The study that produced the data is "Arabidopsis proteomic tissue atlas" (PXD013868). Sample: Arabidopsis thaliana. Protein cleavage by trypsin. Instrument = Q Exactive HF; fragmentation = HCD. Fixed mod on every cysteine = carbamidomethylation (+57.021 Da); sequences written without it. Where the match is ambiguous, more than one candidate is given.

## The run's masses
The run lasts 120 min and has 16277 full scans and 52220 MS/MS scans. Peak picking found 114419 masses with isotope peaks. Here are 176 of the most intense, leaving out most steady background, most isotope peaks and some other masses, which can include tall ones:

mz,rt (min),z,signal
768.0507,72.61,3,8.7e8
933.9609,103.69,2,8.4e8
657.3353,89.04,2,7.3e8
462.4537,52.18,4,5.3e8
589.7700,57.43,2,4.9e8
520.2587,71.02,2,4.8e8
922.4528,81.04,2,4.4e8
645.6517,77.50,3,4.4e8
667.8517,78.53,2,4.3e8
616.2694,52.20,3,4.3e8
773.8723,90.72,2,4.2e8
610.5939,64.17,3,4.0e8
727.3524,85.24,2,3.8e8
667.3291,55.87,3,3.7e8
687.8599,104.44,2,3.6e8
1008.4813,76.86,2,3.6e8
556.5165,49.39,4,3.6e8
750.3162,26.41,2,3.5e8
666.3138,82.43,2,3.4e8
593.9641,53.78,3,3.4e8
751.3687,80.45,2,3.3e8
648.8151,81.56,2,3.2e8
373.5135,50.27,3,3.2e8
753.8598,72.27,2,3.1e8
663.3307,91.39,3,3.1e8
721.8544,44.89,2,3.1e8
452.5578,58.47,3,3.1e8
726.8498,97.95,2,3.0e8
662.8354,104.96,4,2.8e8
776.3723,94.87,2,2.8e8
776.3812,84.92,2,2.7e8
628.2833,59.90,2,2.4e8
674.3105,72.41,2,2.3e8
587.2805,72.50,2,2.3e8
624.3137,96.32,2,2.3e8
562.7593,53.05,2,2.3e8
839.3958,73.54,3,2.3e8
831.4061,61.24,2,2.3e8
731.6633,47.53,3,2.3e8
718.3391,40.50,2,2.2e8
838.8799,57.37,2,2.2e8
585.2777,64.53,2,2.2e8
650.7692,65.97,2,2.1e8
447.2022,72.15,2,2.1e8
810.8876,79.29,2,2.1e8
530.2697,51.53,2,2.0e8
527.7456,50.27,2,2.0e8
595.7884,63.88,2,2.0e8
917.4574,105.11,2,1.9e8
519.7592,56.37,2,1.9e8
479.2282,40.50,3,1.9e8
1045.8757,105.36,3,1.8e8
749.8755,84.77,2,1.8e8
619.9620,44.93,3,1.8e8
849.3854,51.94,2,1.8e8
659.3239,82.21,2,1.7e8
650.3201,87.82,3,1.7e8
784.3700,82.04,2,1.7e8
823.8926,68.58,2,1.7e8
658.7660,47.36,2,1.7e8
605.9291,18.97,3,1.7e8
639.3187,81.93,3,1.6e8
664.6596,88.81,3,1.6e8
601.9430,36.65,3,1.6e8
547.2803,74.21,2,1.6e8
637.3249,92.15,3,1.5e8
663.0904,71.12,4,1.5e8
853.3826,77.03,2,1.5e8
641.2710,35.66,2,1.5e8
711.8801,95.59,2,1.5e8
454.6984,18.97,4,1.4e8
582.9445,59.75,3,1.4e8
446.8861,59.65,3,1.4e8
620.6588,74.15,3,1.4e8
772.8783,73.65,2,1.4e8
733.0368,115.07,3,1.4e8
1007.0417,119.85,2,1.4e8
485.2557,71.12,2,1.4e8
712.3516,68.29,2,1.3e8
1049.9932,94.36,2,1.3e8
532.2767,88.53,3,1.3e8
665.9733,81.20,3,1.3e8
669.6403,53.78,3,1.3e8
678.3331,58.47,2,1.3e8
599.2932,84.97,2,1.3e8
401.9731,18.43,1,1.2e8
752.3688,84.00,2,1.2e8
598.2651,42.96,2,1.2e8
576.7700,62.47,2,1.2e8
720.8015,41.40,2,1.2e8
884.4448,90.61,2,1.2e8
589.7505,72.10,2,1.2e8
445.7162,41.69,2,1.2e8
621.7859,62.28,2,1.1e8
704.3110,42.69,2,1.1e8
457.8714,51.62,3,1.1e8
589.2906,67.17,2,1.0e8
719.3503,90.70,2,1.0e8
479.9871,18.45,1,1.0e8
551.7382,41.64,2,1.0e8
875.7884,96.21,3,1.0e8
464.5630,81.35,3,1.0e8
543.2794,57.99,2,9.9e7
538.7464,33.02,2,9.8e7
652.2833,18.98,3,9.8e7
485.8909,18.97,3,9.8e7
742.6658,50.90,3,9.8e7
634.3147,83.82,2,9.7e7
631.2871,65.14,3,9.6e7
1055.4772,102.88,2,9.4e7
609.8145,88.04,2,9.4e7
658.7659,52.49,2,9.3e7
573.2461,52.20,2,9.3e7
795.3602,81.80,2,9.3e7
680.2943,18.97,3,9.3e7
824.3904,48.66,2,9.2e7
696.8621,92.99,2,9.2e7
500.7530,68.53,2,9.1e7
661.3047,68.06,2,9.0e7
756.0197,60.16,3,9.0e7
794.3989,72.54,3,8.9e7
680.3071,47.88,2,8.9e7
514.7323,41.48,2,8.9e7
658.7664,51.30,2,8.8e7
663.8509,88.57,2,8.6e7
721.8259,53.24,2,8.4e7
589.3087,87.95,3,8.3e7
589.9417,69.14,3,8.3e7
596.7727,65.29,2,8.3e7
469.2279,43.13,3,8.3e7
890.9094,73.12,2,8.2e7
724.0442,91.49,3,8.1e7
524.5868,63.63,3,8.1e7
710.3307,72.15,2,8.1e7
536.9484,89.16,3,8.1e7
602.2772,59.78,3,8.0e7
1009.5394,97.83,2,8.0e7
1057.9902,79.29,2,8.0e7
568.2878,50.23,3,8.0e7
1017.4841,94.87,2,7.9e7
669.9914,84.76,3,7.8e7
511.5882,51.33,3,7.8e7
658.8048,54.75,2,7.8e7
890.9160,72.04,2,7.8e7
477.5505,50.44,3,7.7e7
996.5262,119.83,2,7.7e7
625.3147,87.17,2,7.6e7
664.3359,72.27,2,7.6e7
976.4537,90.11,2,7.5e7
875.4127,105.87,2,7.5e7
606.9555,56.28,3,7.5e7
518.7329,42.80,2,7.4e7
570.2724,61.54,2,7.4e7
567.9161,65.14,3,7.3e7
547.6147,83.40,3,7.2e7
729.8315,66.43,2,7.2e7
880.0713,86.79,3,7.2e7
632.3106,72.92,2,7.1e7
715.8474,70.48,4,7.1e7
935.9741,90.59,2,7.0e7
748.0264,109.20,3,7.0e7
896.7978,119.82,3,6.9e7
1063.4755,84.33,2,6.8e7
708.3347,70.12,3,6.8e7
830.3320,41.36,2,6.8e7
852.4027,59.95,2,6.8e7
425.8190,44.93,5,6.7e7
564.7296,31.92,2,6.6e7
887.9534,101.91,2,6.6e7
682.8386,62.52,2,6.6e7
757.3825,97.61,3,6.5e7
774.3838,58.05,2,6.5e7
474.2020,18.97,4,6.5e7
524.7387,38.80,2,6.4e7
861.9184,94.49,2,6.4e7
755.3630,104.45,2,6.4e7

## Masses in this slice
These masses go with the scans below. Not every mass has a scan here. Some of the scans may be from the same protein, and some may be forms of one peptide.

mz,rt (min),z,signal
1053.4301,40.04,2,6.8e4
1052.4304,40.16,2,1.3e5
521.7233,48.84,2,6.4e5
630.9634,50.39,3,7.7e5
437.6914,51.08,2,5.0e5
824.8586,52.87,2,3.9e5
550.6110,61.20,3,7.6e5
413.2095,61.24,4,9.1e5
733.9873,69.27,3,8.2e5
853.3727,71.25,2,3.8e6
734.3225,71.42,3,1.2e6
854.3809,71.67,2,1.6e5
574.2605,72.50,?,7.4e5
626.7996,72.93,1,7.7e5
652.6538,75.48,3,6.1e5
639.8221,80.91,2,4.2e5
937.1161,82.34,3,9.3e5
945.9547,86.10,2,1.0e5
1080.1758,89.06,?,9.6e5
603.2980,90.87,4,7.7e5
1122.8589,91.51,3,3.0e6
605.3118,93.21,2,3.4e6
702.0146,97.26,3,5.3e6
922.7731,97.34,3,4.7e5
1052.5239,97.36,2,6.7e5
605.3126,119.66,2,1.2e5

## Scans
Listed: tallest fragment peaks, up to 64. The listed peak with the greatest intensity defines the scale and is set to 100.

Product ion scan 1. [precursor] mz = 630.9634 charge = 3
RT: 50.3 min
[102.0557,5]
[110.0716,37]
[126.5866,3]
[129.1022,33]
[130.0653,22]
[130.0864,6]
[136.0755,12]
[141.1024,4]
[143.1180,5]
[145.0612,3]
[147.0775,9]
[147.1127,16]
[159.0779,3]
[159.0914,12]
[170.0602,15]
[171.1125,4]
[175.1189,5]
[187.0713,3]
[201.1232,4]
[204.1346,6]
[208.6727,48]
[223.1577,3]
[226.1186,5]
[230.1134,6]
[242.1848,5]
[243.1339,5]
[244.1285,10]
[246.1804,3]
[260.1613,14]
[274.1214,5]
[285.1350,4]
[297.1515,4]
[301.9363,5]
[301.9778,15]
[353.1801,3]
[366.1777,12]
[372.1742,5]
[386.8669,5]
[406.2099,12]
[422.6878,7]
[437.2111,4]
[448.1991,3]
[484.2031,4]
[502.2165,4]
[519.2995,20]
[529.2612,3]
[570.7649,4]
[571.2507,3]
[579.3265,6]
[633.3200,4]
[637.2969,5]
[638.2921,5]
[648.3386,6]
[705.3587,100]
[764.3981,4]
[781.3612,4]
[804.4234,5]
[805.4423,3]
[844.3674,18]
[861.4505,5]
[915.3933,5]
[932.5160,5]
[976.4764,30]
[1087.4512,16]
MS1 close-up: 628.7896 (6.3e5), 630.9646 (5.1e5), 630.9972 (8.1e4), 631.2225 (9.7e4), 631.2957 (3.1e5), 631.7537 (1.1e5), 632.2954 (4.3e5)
Interpreted peaks: [(147.11, "y1"), (246.18, "y2"), (406.21, "y3"), (519.30, "y4"), (648.34, "y5"), (705.36, "y6"), (353.18, "y6^2+"), (804.42, "y7"), (861.45, "y8"), (976.48, "y9"), (242.18, "b2"), (844.37, "b7"), (422.69, "b7^2+"), (915.39, "b8"), (1087.45, "b10"), (129.10, "y1-H2O"), (130.09, "y1-NH3"), (502.22, "KEDE internal"), (102.06, "immonium E")]
Proposed sequence: IKEDENDAN[Deamidated]GVGEICVK
Reliability: 0.90
From: Malonate--CoA ligase (AAE13, Q8H151)

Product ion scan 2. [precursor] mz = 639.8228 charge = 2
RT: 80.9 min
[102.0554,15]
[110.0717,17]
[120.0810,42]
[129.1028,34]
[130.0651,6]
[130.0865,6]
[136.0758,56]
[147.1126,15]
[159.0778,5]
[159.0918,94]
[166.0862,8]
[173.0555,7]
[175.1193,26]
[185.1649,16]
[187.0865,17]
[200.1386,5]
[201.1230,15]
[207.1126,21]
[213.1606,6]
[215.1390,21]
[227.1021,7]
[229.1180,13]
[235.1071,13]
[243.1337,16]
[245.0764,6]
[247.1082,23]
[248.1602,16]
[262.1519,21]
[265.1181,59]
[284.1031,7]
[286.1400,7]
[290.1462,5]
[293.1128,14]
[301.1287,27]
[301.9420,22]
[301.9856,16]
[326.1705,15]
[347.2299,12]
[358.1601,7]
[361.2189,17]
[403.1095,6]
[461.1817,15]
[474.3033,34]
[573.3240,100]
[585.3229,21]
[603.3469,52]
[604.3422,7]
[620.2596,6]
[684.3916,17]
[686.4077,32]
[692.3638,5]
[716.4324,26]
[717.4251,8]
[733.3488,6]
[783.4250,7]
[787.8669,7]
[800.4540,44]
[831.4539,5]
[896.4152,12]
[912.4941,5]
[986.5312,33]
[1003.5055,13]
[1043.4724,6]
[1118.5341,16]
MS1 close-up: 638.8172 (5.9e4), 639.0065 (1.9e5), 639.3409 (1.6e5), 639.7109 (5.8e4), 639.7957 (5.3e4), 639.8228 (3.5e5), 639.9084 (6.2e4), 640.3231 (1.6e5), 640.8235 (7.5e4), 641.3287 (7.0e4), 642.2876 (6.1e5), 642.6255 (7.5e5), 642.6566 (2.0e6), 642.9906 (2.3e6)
Interpreted peaks: [(147.11, "y1"), (248.16, "y2"), (347.23, "y3"), (573.32, "y5"), (686.41, "y6"), (800.45, "y7"), (986.53, "y8"), (293.11, "b2"), (129.10, "y1-H2O"), (130.09, "y1-NH3"), (783.43, "y7-NH3"), (461.18, "b3-H2O"), (102.06, "a1"), (265.12, "a2"), (201.12, "VT internal"), (227.10, "PE internal"), (229.12, "EV internal"), (301.13, "WN internal"), (326.17, "PEV internal"), (136.08, "immonium Y"), (159.09, "immonium W")]
Proposed sequence: EYWNLPEVTK
Reliability: 0.99
From: Malonate--CoA ligase (AAE13, Q8H151)

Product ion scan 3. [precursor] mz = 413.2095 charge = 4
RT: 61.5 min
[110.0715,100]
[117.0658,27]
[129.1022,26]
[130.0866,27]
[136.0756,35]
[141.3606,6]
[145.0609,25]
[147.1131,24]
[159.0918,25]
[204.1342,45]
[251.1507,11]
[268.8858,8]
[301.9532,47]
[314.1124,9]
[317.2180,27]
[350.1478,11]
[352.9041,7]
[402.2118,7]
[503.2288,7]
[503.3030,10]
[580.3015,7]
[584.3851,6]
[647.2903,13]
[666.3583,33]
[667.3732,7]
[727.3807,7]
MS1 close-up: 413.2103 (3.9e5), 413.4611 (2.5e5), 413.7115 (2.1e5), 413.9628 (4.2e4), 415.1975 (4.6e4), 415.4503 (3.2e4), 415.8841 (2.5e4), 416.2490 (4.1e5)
Interpreted peaks: [(147.11, "y1"), (204.13, "y2"), (317.22, "y3"), (503.30, "y4"), (666.36, "y5"), (402.21, "y6^2+"), (145.06, "b2"), (129.10, "y1-H2O"), (130.09, "y1-NH3"), (117.07, "a2"), (251.15, "LH internal"), (350.15, "YW internal"), (110.07, "immonium H"), (136.08, "immonium Y"), (159.09, "immonium W")]
Proposed sequence: SGSLHHDIHYWLGK
Reliability: 0.99
From: Villin-5 (VLN5, Q9LVC6)

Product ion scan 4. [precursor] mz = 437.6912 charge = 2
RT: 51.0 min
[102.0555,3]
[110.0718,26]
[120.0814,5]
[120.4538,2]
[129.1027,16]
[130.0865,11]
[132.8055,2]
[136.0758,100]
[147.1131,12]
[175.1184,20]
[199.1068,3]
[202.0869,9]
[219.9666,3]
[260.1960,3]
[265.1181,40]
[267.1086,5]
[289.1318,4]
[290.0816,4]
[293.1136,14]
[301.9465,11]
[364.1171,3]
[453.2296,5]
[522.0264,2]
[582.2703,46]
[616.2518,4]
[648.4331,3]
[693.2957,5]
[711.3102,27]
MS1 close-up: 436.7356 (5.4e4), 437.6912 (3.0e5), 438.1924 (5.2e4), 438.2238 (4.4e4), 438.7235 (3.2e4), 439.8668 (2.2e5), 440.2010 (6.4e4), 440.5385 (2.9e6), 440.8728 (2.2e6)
Interpreted peaks: [(147.11, "y1"), (582.27, "y6"), (711.31, "y7"), (293.11, "b2"), (129.10, "y1-H2O"), (130.09, "y1-NH3"), (693.30, "y7-H2O"), (265.12, "a2"), (102.06, "immonium E"), (136.08, "immonium Y")]
Proposed sequence: YESSSSSK
Reliability: 0.50
From: GPI mannosyltransferase I (AT9943_LOCUS19758, A0A7G2FE76), if the peptide is right

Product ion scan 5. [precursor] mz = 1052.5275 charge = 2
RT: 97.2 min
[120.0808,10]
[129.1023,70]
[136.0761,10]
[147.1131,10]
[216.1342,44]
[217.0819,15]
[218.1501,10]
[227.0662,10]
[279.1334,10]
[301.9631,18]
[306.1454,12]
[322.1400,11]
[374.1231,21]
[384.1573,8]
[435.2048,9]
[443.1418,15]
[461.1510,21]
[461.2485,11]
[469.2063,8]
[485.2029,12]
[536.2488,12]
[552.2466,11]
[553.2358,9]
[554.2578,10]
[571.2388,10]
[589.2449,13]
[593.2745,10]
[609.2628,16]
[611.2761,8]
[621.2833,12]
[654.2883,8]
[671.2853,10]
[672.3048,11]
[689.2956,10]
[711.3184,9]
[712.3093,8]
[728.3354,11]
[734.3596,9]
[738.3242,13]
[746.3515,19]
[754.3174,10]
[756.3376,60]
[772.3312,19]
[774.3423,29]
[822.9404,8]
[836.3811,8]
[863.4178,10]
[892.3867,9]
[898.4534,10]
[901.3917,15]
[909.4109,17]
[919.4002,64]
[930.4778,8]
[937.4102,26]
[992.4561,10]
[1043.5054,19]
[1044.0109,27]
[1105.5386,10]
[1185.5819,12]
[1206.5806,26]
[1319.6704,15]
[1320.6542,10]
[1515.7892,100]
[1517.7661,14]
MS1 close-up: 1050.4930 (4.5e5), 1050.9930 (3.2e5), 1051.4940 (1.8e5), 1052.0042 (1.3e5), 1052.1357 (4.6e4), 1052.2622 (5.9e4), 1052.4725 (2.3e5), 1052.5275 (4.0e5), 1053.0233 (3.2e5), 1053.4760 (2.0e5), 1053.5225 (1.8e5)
Interpreted peaks: [(147.11, "y1"), (218.15, "y2"), (461.25, "y4"), (621.28, "y5"), (734.36, "y6"), (863.42, "y7"), (992.46, "y8"), (1105.54, "y9"), (1206.58, "y10"), (1319.67, "y11"), (1515.79, "y13"), (930.48, "y16^2+"), (374.12, "b3"), (461.15, "b4"), (589.24, "b5"), (898.45, "b8"), (129.10, "y1-H2O"), (227.07, "b2-H2O"), (443.14, "b4-H2O"), (571.24, "b5-H2O"), (217.08, "a2"), (1043.51, "precursor-H2O^2+"), (1044.01, "precursor-NH3^2+")]
Proposed sequence: EDESKPVITLEELCGWAK
Reliability: 0.90
From: Malonate--CoA ligase (AAE13, Q8H151)

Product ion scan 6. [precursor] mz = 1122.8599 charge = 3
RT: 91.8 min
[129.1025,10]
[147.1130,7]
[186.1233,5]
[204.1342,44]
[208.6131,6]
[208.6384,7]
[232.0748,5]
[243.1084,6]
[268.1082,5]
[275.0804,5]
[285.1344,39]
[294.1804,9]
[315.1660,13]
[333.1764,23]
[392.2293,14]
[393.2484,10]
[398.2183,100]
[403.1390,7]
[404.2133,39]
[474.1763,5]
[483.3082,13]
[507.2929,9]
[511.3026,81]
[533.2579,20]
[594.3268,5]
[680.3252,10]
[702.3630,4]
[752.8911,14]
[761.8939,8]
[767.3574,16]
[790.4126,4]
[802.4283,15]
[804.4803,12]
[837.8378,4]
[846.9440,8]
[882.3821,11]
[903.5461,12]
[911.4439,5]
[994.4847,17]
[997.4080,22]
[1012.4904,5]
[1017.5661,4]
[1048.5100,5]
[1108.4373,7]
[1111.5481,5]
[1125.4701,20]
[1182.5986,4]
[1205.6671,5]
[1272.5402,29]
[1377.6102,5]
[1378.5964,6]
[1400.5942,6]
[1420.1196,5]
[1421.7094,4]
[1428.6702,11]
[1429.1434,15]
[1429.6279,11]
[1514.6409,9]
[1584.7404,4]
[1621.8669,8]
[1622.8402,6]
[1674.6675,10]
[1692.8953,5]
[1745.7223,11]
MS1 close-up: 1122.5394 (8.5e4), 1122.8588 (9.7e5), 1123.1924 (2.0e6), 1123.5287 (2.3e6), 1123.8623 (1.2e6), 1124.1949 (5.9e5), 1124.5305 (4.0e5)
Interpreted peaks: [(147.11, "y1"), (204.13, "y2"), (333.18, "y3"), (404.21, "y4"), (533.26, "y5"), (680.33, "y6"), (767.36, "y7"), (882.38, "y8"), (997.41, "y9"), (1125.47, "y10"), (1272.54, "y11"), (1400.59, "y12"), (1514.64, "y13"), (1674.67, "y14"), (837.84, "y14^2+"), (285.13, "b2"), (398.22, "b3"), (511.30, "b4"), (804.48, "b7"), (903.55, "b8"), (1205.67, "b11"), (761.89, "b14^2+"), (1621.87, "b15"), (1692.90, "b16"), (846.94, "b16^2+"), (129.10, "y1-H2O"), (186.12, "y2-H2O"), (315.17, "y3-H2O"), (1108.44, "y10-NH3"), (1420.12, "y26-NH3^2+"), (594.33, "b11-H2O^2+"), (702.36, "b13-H2O^2+"), (752.89, "b14-H2O^2+"), (802.43, "b15-H2O^2+"), (483.31, "a4"), (232.07, "AC internal"), (243.11, "NQ internal"), (275.08, "CN internal"), (294.18, "PPV internal"), (393.25, "PPVV internal"), (403.14, "CNQ internal"), (474.18, "ACNQ internal"), (507.29, "PPVVN internal")]
Proposed sequence: FHLIPPVVNSTSETVACNQFQDDSFEAEGK
Reliability: 0.99
From: Malonate--CoA ligase (AAE13, Q8H151)

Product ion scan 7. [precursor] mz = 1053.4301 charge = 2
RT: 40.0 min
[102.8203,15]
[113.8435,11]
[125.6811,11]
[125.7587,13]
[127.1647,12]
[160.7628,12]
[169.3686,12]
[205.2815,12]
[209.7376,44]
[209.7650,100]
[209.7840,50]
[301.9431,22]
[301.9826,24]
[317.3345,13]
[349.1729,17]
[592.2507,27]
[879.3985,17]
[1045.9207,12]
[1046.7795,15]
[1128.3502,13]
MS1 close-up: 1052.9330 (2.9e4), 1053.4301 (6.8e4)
Interpreted peaks: [(349.17, "y3"), (592.25, "y5"), (879.40, "y8")]
Proposed sequence: STSETNEEEAM[Oxidation]SSINEDSK isolated at M+2
Reliability: 0.55
From: Villin-5 (VLN5, Q9LVC6), if the peptide is right

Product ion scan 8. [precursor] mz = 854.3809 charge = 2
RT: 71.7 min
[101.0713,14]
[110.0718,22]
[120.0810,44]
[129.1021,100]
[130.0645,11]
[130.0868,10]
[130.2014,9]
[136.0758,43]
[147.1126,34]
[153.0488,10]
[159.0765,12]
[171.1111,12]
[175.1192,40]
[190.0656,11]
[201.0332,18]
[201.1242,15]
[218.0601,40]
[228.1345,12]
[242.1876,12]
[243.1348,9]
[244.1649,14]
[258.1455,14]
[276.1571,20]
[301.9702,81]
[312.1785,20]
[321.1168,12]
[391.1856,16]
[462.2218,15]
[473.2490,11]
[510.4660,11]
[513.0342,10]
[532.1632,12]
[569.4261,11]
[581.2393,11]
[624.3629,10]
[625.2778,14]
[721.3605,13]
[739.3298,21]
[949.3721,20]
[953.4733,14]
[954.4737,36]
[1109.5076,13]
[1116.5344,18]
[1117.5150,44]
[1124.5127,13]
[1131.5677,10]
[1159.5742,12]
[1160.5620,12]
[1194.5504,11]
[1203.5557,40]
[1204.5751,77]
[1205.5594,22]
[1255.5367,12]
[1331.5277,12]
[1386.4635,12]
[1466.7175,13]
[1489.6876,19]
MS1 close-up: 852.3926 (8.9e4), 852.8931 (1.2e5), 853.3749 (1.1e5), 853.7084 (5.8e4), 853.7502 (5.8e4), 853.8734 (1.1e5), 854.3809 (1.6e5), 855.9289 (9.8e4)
Interpreted peaks: [(147.11, "y1"), (276.16, "y2"), (391.19, "y3"), (462.22, "y4"), (625.28, "y5"), (739.33, "y6"), (953.47, "y8"), (1116.53, "y9"), (1203.56, "y10"), (218.06, "b2"), (129.10, "y1-H2O"), (130.09, "y1-NH3"), (258.15, "y2-H2O"), (190.07, "a2"), (136.08, "immonium Y"), (954.47, "y8 M+1")]
Proposed sequence: GCN[Deamidated]GLSYTLNYADEK isolated at M+2
Reliability: 0.70
Runners-up: GCNGLSYTLNYADEK isolated at M+3 - 0.20
Deamidation and a 13C precursor both add about 1 Da.
From: Iron-sulfur assembly protein IscA-like 1, mitochondrial (At2g16710, Q8LBM4)

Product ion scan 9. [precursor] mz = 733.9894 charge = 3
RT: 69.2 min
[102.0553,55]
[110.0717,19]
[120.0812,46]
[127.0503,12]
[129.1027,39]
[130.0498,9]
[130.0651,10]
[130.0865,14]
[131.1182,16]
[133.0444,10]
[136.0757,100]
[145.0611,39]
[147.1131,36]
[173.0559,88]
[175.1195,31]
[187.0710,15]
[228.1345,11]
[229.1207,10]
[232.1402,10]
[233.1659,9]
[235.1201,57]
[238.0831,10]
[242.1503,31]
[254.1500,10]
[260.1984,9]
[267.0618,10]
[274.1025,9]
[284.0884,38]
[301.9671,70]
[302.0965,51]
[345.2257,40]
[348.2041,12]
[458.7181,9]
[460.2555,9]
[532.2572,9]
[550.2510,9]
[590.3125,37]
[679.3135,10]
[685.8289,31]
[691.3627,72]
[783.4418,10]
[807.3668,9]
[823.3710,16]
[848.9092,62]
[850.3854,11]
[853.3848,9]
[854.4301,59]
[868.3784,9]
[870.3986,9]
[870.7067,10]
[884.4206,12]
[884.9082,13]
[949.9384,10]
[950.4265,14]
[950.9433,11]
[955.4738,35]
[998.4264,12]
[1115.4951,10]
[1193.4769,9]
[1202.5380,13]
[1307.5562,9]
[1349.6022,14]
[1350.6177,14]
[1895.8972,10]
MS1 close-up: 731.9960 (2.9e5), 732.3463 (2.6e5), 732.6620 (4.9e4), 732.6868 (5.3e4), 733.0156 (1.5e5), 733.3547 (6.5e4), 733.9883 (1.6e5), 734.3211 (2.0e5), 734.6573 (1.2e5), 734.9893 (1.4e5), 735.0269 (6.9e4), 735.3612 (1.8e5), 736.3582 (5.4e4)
Interpreted peaks: [(147.11, "y1"), (260.20, "y2"), (590.31, "y5"), (691.36, "y6"), (854.43, "y7"), (955.47, "y8"), (1115.50, "y9"), (1202.54, "y10"), (1349.60, "y11"), (848.91, "y14^2+"), (949.94, "y16^2+"), (173.06, "b2"), (302.10, "b3"), (998.43, "b9"), (129.10, "y1-H2O"), (130.09, "y1-NH3"), (284.09, "b3-H2O"), (145.06, "a2"), (274.10, "a3"), (187.07, "GE internal"), (235.12, "PH internal"), (348.20, "PHL internal"), (102.06, "immonium E"), (110.07, "immonium H"), (120.08, "immonium F"), (133.04, "immonium C(cam)"), (136.08, "immonium Y")]
Proposed sequence: DGESDPHLFSCTYTNESLK
Reliability: 0.99
From: Villin-5 (VLN5, Q9LVC6)

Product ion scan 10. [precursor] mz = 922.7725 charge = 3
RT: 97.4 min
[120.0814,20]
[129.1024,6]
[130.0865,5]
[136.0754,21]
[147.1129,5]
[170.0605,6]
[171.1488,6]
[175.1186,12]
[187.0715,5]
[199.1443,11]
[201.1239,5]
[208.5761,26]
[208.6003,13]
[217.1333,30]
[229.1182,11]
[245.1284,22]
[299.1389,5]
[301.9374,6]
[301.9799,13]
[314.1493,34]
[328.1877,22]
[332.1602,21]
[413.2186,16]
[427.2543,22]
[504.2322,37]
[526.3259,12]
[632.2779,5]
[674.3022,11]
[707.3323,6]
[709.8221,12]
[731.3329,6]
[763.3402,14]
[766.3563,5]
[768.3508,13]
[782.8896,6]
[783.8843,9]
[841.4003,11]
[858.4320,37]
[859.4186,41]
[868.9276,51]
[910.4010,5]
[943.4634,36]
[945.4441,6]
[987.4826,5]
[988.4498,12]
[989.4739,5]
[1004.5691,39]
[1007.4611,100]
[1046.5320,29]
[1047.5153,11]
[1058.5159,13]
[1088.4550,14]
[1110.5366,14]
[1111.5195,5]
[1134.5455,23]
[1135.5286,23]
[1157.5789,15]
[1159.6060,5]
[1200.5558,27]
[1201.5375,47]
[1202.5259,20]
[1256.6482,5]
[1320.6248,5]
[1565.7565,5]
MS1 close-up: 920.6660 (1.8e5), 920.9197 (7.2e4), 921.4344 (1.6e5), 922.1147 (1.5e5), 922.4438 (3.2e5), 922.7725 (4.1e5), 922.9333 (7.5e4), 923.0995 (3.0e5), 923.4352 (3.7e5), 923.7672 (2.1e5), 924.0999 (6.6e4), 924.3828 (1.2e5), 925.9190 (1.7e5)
Interpreted peaks: [(147.11, "y1"), (858.43, "y8"), (987.48, "y9"), (1134.55, "y10"), (783.88, "y14^2+"), (868.93, "y16^2+"), (1200.56, "b11"), (766.36, "b14^2+"), (129.10, "y1-H2O"), (130.09, "y1-NH3"), (841.40, "y8-NH3"), (314.15, "PFS-H2O internal"), (332.16, "PFS internal"), (120.08, "immonium F"), (136.08, "immonium Y")]
Proposed sequence: YDAVVHCANGIPFSTFEPNLSENGK
Reliability: 0.90
From: Enoyl reductase (ER) domain-containing protein (C24_LOCUS17794, A0A5S9XRT7)

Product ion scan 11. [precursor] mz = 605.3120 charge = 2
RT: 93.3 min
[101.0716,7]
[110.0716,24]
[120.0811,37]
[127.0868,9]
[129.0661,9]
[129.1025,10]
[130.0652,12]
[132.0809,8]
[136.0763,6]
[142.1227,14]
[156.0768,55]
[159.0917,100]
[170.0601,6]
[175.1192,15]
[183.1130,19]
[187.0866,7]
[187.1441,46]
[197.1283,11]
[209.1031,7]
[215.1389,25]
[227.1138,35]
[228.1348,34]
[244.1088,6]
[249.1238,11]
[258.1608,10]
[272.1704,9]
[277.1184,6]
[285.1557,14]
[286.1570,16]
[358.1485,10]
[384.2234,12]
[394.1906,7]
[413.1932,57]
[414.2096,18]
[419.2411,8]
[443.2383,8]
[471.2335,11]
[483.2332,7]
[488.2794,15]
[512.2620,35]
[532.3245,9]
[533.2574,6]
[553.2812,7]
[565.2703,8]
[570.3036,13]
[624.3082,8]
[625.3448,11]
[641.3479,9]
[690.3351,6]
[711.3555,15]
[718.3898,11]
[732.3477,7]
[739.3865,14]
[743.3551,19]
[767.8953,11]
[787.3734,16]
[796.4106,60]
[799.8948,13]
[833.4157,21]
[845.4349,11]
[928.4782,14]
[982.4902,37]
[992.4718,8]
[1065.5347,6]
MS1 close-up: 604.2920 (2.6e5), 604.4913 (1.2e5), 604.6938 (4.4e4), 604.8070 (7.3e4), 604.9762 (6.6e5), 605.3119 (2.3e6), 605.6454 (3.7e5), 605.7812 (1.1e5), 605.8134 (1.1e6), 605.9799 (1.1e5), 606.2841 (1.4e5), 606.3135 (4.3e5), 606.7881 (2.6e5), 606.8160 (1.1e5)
Interpreted peaks: [(156.08, "y1"), (227.11, "y2"), (413.19, "y3"), (512.26, "y4"), (625.34, "y5"), (739.39, "y6"), (796.41, "y7"), (982.49, "y8"), (129.07, "b2"), (228.13, "b3"), (414.21, "b4"), (471.23, "b5"), (209.10, "y2-H2O"), (483.23, "y8-NH3^2+"), (101.07, "a2"), (443.24, "a5"), (244.11, "WG internal"), (258.16, "VW-CO internal"), (285.16, "GNI internal"), (286.16, "VW internal"), (358.15, "WGN internal"), (384.22, "GNIV internal"), (110.07, "immonium H"), (159.09, "immonium W")]
Proposed sequence: GAVWGNIVWAH
Reliability: 0.99
From: Beta-fructofuranosidase, insoluble isoenzyme CWINV1 (CWINV1, Q43866) (or a close relative)

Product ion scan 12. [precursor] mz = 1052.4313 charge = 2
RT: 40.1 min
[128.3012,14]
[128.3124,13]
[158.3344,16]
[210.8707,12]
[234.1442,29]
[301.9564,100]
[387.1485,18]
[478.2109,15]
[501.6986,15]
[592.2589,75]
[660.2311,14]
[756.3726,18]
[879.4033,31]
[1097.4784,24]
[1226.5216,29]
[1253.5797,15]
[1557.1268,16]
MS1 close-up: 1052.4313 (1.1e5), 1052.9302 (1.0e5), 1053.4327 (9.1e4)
Interpreted peaks: [(234.14, "y2"), (478.21, "y4"), (592.26, "y5"), (879.40, "y8"), (1097.48, "y10"), (1226.52, "y11"), (387.15, "b4-H2O")]
Proposed sequence: STSETNEEEAM[Oxidation]SSINEDSK
Reliability: 0.90
From: Villin-5 (VLN5, Q9LVC6)

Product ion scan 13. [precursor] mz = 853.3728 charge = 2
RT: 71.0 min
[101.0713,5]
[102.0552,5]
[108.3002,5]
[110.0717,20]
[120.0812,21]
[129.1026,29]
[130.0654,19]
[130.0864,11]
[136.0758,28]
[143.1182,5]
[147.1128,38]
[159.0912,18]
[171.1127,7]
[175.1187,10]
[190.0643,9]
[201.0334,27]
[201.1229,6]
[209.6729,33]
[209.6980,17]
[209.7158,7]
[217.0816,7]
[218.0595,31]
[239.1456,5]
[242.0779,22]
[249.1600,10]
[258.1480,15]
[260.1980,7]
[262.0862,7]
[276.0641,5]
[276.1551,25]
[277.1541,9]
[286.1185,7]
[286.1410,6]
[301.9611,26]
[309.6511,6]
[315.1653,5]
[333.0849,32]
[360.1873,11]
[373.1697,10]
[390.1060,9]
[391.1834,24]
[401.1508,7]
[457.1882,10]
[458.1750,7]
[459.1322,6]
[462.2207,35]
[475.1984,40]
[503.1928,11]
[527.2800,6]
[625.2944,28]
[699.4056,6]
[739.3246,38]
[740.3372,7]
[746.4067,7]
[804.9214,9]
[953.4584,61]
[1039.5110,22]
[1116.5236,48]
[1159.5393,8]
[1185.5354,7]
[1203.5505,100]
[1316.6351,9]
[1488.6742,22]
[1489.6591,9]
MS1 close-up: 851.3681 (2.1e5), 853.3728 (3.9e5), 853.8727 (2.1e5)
Interpreted peaks: [(147.11, "y1"), (276.16, "y2"), (391.18, "y3"), (462.22, "y4"), (739.32, "y6"), (953.46, "y8"), (1116.52, "y9"), (1203.55, "y10"), (1316.64, "y11"), (1488.67, "y13"), (218.06, "b2"), (333.08, "b3"), (390.11, "b4"), (503.19, "b5"), (129.10, "y1-H2O"), (130.09, "y1-NH3"), (258.15, "y2-H2O"), (373.17, "y3-H2O"), (1185.54, "y10-H2O"), (190.06, "a2"), (475.20, "a5"), (143.12, "GL-CO internal"), (171.11, "GL internal"), (201.12, "LS internal"), (276.06, "CN[Deamidated] internal"), (286.14, "N[Deamidated]GL internal"), (102.06, "immonium E"), (136.08, "immonium Y")]
Proposed sequence: GCN[Deamidated]GLSYTLNYADEK
Reliability: 0.99
From: Iron-sulfur assembly protein IscA-like 1, mitochondrial (At2g16710, Q8LBM4)

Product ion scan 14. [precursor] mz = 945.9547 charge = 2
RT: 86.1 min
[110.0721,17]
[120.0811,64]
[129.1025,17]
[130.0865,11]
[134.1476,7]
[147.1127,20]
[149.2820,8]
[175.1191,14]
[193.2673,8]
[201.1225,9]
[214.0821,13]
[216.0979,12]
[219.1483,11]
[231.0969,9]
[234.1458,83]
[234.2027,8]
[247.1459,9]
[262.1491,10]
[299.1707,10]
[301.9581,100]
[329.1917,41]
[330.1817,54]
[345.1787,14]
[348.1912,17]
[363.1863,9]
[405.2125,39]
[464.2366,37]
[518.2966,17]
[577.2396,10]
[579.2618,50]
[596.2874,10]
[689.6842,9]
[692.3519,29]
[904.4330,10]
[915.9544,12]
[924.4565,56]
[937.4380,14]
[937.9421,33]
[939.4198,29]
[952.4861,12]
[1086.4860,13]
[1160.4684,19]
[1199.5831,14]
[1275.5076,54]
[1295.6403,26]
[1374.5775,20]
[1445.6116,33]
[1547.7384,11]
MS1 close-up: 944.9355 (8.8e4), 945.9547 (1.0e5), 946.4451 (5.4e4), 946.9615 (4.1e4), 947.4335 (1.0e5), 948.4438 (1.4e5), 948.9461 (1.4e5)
Interpreted peaks: [(147.11, "y1"), (234.15, "y2"), (363.19, "y3"), (464.24, "y4"), (579.26, "y5"), (692.35, "y6"), (952.49, "y8"), (1295.64, "y11"), (345.18, "b3"), (596.29, "b5"), (939.42, "b8"), (1086.49, "b9"), (1199.58, "b10"), (129.10, "y1-H2O"), (130.09, "y1-NH3"), (214.08, "b2-H2O"), (937.44, "precursor-NH3^2+"), (219.15, "VF-CO internal"), (231.10, "TE internal"), (247.15, "VF internal"), (110.07, "immonium H"), (120.08, "immonium F")]
Proposed sequence: [Carbamyl]-STLNHEDVFILDTESK
Reliability: 0.80
From: Villin-5 (VLN5, Q9LVC6), if the peptide is right

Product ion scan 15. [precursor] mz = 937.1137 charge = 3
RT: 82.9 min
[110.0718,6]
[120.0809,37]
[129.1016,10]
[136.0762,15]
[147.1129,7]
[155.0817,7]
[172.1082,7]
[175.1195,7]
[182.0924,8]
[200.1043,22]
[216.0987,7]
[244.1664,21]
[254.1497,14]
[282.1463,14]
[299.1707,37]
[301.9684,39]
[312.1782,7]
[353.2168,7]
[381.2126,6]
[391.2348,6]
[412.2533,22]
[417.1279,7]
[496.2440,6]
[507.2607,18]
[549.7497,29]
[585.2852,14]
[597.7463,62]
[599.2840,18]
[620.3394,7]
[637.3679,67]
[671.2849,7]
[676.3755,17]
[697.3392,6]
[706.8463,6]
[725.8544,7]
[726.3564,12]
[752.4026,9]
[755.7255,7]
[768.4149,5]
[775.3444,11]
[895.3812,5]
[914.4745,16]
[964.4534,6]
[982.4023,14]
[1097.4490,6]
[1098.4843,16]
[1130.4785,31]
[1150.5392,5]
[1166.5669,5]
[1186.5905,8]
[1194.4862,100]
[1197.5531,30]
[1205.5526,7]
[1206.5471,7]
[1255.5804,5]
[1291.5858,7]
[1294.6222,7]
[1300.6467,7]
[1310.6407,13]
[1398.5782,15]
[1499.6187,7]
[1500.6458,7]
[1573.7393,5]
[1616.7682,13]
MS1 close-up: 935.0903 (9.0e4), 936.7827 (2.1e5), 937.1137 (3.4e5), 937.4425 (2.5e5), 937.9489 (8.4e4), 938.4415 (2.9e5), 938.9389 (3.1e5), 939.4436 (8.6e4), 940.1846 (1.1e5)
Interpreted peaks: [(147.11, "y1"), (507.26, "y4"), (620.34, "y5"), (914.47, "y7"), (1186.59, "y10"), (1300.65, "y11"), (282.15, "b6^2+"), (676.38, "b7"), (1166.57, "b12"), (1294.62, "b14"), (129.10, "y1-H2O"), (585.29, "y10-NH3^2+"), (1205.55, "b13-H2O"), (1206.55, "b13-NH3"), (1616.77, "b18-CH4SO"), (110.07, "immonium H"), (120.08, "immonium F")]
Proposed sequence: HTGPGILSM[Oxidation]ANAGANTNGSQFFICTVK
Reliability: 0.90
From: Peptidyl-prolyl cis-trans isomerase CYP18-3 (CYP18-3, P34790) (or a close relative)

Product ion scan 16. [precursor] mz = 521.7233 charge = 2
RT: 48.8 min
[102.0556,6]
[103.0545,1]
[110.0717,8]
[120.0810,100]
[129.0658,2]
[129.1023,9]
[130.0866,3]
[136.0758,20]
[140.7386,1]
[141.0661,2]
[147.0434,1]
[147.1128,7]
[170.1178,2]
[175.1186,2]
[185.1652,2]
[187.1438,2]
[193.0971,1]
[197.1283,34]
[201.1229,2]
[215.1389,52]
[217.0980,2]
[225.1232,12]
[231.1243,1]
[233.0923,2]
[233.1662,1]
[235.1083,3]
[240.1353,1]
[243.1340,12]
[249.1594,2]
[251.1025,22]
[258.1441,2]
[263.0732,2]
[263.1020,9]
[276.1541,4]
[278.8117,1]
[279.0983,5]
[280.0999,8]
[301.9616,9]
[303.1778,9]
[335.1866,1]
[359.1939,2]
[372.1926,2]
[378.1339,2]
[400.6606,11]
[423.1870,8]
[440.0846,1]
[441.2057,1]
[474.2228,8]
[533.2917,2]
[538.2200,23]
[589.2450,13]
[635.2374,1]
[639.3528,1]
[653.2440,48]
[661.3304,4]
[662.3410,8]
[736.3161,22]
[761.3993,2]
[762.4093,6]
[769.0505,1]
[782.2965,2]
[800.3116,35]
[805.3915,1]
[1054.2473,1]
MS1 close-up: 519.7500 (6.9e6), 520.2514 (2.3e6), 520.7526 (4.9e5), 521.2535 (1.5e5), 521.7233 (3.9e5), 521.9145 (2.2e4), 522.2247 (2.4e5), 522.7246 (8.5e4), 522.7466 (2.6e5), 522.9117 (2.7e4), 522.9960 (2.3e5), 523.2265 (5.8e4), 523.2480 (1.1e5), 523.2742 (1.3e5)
Interpreted peaks: [(147.11, "y1"), (276.15, "y2"), (423.19, "y3"), (538.22, "y4"), (653.24, "y5"), (800.31, "y6"), (400.66, "y6^2+"), (243.13, "b2"), (129.10, "y1-H2O"), (130.09, "y1-NH3"), (258.14, "y2-H2O"), (359.19, "y3-CH4SO"), (474.22, "y4-CH4SO"), (589.25, "y5-CH4SO"), (635.24, "y5-H2O"), (736.32, "y6-CH4SO"), (782.30, "y6-H2O"), (225.12, "b2-H2O"), (372.19, "b3-H2O"), (102.06, "a1"), (215.14, "a2"), (235.11, "FD-CO internal"), (263.10, "FD internal"), (120.08, "immonium F")]
Proposed sequence: ELFDDM[Oxidation]EK
Reliability: 0.99
From: At5g13560 (At5g13560, Q8GY46)

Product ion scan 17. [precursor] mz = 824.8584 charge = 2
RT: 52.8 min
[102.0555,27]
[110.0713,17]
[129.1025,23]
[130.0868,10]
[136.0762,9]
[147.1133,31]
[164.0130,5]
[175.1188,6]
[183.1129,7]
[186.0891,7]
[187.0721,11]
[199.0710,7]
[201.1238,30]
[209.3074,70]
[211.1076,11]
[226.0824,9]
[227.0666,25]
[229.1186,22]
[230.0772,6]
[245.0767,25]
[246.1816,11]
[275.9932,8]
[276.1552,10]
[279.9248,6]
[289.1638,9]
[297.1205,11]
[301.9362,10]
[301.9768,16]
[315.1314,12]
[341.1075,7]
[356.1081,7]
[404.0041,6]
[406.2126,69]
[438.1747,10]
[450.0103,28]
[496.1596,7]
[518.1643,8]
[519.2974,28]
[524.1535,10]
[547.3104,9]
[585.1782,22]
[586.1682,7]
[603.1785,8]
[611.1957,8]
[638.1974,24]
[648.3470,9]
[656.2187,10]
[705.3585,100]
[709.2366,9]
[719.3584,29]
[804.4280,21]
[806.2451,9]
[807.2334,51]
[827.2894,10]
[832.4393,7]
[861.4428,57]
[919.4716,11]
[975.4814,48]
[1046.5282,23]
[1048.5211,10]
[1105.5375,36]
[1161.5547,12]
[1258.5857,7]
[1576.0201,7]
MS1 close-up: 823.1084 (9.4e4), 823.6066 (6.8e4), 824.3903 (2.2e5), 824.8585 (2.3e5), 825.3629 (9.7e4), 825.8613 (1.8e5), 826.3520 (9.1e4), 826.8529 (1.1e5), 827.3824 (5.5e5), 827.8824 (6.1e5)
Compared with scan 1, the neutral mass is about 242.17 Da lighter. Shared peaks include scan 1's y1, y2, y3, y4, y5, y6, y7 and y8.
Interpreted peaks: [(147.11, "y1"), (246.18, "y2"), (406.21, "y3"), (519.30, "y4"), (648.35, "y5"), (705.36, "y6"), (804.43, "y7"), (861.44, "y8"), (975.48, "y9"), (1046.53, "y10"), (1161.55, "y11"), (245.08, "b2"), (129.10, "y1-H2O"), (130.09, "y1-NH3"), (1258.59, "y12-NH3"), (227.07, "b2-H2O"), (356.11, "b3-H2O"), (585.18, "b5-H2O"), (586.17, "b5-NH3"), (656.22, "b6-H2O"), (827.29, "b8-H2O"), (102.06, "a1"), (186.09, "AN internal"), (187.07, "DA internal"), (230.08, "ND internal")]
Proposed sequence: EDENDANGVGEICVK
Reliability: 0.99
From: Malonate--CoA ligase (AAE13, Q8H151)
Another precursor seems to contribute: EVEGQGESIGDSAIEK, 2+, precursor 824.39. Ions: b2 229.12, y2 276.16, y5 547.31, y7 719.36, y8 832.44, y9 919.47, y10 1048.52, y11 1105.54

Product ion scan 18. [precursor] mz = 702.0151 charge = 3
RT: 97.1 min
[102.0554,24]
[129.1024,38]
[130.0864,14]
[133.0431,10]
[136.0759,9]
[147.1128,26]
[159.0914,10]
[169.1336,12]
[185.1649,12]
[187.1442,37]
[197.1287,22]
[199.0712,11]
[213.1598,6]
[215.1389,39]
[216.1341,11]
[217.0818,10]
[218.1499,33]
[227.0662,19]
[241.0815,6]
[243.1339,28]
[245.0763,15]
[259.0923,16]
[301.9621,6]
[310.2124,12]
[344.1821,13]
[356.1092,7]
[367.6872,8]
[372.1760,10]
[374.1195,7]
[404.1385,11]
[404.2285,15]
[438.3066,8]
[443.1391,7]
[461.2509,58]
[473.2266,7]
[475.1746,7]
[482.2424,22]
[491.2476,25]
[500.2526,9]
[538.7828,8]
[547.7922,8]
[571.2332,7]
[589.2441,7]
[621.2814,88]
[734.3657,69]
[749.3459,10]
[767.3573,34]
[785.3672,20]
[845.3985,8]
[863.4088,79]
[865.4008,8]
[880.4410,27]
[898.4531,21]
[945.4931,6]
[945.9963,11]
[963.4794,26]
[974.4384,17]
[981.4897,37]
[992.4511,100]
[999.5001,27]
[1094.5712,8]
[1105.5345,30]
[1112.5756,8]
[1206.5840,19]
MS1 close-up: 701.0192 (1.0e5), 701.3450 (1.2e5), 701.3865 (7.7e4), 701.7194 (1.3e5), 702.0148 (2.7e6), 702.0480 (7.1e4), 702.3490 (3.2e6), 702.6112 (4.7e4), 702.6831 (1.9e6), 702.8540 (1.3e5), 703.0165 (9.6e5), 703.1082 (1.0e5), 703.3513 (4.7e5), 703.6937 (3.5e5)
Same neutral mass as scan 5, at another charge and at about the same time. The peaks in common include that scan's y2, y4, y5, y6, y7, y8, y9 and y10.
Interpreted peaks: [(147.11, "y1"), (218.15, "y2"), (404.23, "y3"), (461.25, "y4"), (621.28, "y5"), (734.37, "y6"), (367.69, "y6^2+"), (863.41, "y7"), (992.45, "y8"), (1105.53, "y9"), (1206.58, "y10"), (245.08, "b2"), (374.12, "b3"), (589.24, "b5"), (785.37, "b7"), (898.45, "b8"), (999.50, "b9"), (500.25, "b9^2+"), (1112.58, "b10"), (129.10, "y1-H2O"), (130.09, "y1-NH3"), (845.40, "y7-H2O"), (974.44, "y8-H2O"), (227.07, "b2-H2O"), (356.11, "b3-H2O"), (443.14, "b4-H2O"), (571.23, "b5-H2O"), (767.36, "b7-H2O"), (880.44, "b8-H2O"), (981.49, "b9-H2O"), (491.25, "b9-H2O^2+"), (1094.57, "b10-H2O"), (547.79, "b10-H2O^2+"), (102.06, "a1"), (217.08, "a2"), (169.13, "PV-CO internal"), (185.16, "VI-CO internal"), (187.14, "IT-CO internal"), (197.13, "PV internal"), (213.16, "VI internal"), (215.14, "IT internal"), (216.13, "SK internal"), (241.08, "EE-H2O internal"), (243.13, "LE internal"), (259.09, "EE internal"), (310.21, "PVI internal"), (344.18, "TLE internal"), (372.18, "LEE internal"), (404.14, "CGW internal"), (438.31, "KPVI internal"), (473.23, "TLEE internal"), (475.17, "CGWA internal"), (133.04, "immonium C(cam)"), (159.09, "immonium W")]
Proposed sequence: EDESKPVITLEELCGWAK
Reliability: 0.99
From: Malonate--CoA ligase (AAE13, Q8H151)

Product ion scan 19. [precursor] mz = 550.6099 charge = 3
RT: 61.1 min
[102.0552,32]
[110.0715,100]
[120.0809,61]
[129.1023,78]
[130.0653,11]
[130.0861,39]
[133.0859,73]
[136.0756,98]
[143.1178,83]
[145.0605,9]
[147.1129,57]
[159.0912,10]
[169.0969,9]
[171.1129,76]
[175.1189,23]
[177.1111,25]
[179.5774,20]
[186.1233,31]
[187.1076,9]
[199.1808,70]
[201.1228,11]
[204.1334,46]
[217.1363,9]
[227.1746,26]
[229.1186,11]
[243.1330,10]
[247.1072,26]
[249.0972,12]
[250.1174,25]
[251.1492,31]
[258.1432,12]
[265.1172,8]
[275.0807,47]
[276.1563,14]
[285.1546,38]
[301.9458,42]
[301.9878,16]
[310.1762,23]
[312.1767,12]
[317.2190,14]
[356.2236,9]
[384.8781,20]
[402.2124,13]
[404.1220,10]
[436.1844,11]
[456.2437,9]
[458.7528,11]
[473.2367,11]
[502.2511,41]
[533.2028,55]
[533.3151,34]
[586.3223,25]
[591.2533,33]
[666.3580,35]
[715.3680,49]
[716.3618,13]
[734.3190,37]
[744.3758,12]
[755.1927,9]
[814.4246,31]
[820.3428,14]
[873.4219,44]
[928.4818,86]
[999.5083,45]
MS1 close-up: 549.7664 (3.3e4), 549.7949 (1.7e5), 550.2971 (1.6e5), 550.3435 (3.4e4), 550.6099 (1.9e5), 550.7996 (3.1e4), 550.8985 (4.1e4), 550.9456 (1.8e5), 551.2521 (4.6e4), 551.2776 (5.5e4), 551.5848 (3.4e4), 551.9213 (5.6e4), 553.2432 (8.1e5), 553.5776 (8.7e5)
The same neutral mass as scan 3, at another charge and at about the same time. Shared peaks include that scan's b2, y1, y2, y3, y5 and y6^2+.
Interpreted peaks: [(147.11, "y1"), (204.13, "y2"), (317.22, "y3"), (666.36, "y5"), (402.21, "y6^2+"), (458.75, "y7^2+"), (145.06, "b2"), (734.32, "b7"), (129.10, "y1-H2O"), (130.09, "y1-NH3"), (186.12, "y2-H2O"), (187.11, "y2-NH3"), (744.38, "y12-H2O^2+"), (258.14, "GSL internal"), (110.07, "immonium H"), (136.08, "immonium Y"), (159.09, "immonium W")]
Proposed sequence: SGSLHHDIHYWLGK
Reliability: 0.99
From: Villin-5 (VLN5, Q9LVC6)

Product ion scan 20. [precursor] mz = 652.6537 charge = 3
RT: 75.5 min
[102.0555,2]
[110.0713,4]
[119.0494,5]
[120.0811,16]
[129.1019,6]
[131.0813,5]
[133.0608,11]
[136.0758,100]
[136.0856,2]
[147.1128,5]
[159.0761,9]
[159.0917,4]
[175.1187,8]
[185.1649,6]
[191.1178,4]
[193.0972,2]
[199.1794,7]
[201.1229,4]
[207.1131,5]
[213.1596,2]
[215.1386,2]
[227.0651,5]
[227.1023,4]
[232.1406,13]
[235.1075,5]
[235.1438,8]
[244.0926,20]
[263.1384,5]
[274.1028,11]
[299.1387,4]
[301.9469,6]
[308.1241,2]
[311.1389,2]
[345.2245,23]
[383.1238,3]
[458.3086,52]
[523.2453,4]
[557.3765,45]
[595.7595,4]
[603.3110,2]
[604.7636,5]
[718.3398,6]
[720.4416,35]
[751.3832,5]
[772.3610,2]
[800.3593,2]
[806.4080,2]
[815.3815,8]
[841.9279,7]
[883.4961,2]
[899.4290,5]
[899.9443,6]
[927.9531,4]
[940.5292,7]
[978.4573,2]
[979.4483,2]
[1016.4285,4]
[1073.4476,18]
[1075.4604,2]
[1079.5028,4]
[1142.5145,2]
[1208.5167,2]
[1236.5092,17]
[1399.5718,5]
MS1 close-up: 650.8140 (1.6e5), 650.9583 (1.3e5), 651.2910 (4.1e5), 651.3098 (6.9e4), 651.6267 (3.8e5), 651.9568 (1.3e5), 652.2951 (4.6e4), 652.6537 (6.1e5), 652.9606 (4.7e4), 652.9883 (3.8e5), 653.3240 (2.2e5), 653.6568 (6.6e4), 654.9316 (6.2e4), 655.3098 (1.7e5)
Interpreted peaks: [(175.12, "y1"), (232.14, "y2"), (345.22, "y3"), (458.31, "y4"), (557.38, "y5"), (720.44, "y6"), (883.50, "y7"), (940.53, "y8"), (806.41, "y14^2+"), (841.93, "y15^2+"), (927.95, "y17^2+"), (159.08, "b2"), (274.10, "b3"), (772.36, "b8"), (1016.43, "b10"), (1073.45, "b11"), (1236.51, "b12"), (1399.57, "b13"), (131.08, "a2"), (1208.52, "a12"), (185.16, "VI-CO internal"), (213.16, "VI internal"), (235.14, "YV-CO internal"), (244.09, "GDA internal"), (263.14, "YV internal"), (102.06, "immonium E"), (136.08, "immonium Y")]
Proposed sequence: TGDAGRVDEDGYYVILGR
Reliability: 0.99
From: Malonate--CoA ligase (AAE13, Q8H151)

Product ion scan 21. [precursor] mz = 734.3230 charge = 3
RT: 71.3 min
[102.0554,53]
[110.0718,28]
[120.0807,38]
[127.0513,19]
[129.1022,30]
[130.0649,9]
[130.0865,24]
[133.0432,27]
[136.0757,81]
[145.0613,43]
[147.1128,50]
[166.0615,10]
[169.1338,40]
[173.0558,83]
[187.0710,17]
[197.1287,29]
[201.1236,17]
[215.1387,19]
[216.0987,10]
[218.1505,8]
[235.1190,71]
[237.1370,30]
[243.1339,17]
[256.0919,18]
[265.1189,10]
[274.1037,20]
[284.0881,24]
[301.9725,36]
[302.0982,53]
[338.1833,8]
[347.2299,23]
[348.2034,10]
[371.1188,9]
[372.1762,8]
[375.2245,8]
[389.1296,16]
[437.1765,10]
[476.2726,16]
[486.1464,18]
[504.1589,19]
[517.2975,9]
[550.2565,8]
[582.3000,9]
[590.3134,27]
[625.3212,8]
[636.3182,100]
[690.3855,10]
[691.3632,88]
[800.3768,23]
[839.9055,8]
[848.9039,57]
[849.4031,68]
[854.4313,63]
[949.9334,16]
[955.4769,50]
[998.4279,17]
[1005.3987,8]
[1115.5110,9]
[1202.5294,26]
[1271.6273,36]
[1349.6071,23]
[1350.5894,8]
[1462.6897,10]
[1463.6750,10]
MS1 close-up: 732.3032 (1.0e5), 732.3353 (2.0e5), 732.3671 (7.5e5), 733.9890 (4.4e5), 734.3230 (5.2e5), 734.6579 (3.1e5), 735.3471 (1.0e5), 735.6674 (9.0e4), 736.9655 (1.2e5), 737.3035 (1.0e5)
Interpreted peaks: [(147.11, "y1"), (347.23, "y3"), (476.27, "y4"), (590.31, "y5"), (691.36, "y6"), (854.43, "y7"), (955.48, "y8"), (1115.51, "y9"), (1202.53, "y10"), (1349.61, "y11"), (1462.69, "y12"), (800.38, "y13^2+"), (848.90, "y14^2+"), (949.93, "y16^2+"), (173.06, "b2"), (302.10, "b3"), (389.13, "b4"), (504.16, "b5"), (998.43, "b9"), (129.10, "y1-H2O"), (130.09, "y1-NH3"), (839.91, "y14-H2O^2+"), (284.09, "b3-H2O"), (371.12, "b4-H2O"), (486.15, "b5-H2O"), (145.06, "a2"), (274.10, "a3"), (187.07, "GE internal"), (201.12, "SL internal"), (216.10, "TN internal"), (235.12, "PH internal"), (265.12, "TY internal"), (348.20, "PHL internal"), (437.18, "SDPH internal"), (582.30, "PHLFS internal"), (102.06, "immonium E"), (110.07, "immonium H"), (120.08, "immonium F"), (133.04, "immonium C(cam)"), (136.08, "immonium Y"), (849.40, "y14^2+ M+1")]
Proposed sequence: DGESDPHLFSCTYTNESLK isolated at M+1
Reliability: 0.99
From: Villin-5 (VLN5, Q9LVC6)

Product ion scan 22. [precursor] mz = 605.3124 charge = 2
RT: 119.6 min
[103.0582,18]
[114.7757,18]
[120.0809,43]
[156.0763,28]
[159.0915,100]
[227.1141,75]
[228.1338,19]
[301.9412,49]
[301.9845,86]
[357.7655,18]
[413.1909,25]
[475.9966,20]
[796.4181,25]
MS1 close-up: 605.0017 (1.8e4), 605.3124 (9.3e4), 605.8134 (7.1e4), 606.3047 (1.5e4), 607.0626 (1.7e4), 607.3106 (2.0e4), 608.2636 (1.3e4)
The same precursor as scan 11, but 26 min later. Recurring here: scan 11's b3, y1, y2, y3 and y7.
Interpreted peaks: [(156.08, "y1"), (227.11, "y2"), (413.19, "y3"), (796.42, "y7"), (228.13, "b3"), (159.09, "immonium W")]
Proposed sequence: GAVWGNIVWAH
Reliability: 0.99
From: Beta-fructofuranosidase, insoluble isoenzyme CWINV1 (CWINV1, Q43866) (or a close relative)

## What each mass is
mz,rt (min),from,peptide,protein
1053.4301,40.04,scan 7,STSETNEEEAM[Oxidation]SSINEDSK isolated at M+2 (uncertain),"VLN5, if the peptide is right"
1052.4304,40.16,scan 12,STSETNEEEAM[Oxidation]SSINEDSK,VLN5
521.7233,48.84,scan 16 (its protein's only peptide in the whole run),ELFDDM[Oxidation]EK,At5g13560 (Q8GY46) (rests on one peptide)
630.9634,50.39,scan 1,IKEDENDAN[Deamidated]GVGEICVK,AAE13
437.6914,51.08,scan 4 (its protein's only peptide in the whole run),YESSSSSK (uncertain),"GPI mannosyltransferase I (A0A7G2FE76), if the peptide is right (rests on one peptide)"
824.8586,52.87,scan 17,EDENDANGVGEICVK,AAE13
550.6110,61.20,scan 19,SGSLHHDIHYWLGK,VLN5
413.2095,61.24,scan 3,SGSLHHDIHYWLGK,VLN5
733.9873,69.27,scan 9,DGESDPHLFSCTYTNESLK,VLN5
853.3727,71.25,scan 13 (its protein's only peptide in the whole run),GCN[Deamidated]GLSYTLNYADEK,At2g16710 (rests on one peptide)
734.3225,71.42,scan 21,DGESDPHLFSCTYTNESLK isolated at M+1,VLN5
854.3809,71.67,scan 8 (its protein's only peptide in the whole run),GCN[Deamidated]GLSYTLNYADEK isolated at M+2 (uncertain),At2g16710 (rests on one peptide)
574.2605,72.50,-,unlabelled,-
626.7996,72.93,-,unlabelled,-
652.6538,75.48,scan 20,TGDAGRVDEDGYYVILGR,AAE13
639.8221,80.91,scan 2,EYWNLPEVTK,AAE13
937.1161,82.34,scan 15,HTGPGILSM[Oxidation]ANAGANTNGSQFFICTVK,CYP18-3 (or a close relative)
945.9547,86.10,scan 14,[Carbamyl]-STLNHEDVFILDTESK (uncertain),"VLN5, if the peptide is right"
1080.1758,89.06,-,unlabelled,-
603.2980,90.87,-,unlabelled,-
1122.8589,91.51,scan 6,FHLIPPVVNSTSETVACNQFQDDSFEAEGK,AAE13
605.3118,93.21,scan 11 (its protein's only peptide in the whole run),GAVWGNIVWAH,CWINV1 (or a close relative) (rests on one peptide)
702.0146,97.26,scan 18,EDESKPVITLEELCGWAK,AAE13
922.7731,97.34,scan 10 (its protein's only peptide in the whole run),YDAVVHCANGIPFSTFEPNLSENGK,Enoyl reductase (ER) domain-containing protein (A0A5S9XRT7) (rests on one peptide)
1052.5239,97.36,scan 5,EDESKPVITLEELCGWAK,AAE13
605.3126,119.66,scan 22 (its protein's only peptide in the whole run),GAVWGNIVWAH,CWINV1 (or a close relative) (rests on one peptide)

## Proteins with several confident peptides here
- Scans 1, 2, 5, 6, 17, 18 and 20: 6 peptides of Malonate--CoA ligase (AAE13, Q8H151). These scans cover residues 202-231, 432-448, 455-464, 475-492 and 552-569 of its 608 residues.
- Scans 3, 9, 12, 19 and 21: 3 peptides of Villin-5 (VLN5, Q9LVC6). These scans cover residues 58-71, 619-637 and 872-890 of its 962 residues. Scans 7 and 14 may belong here too.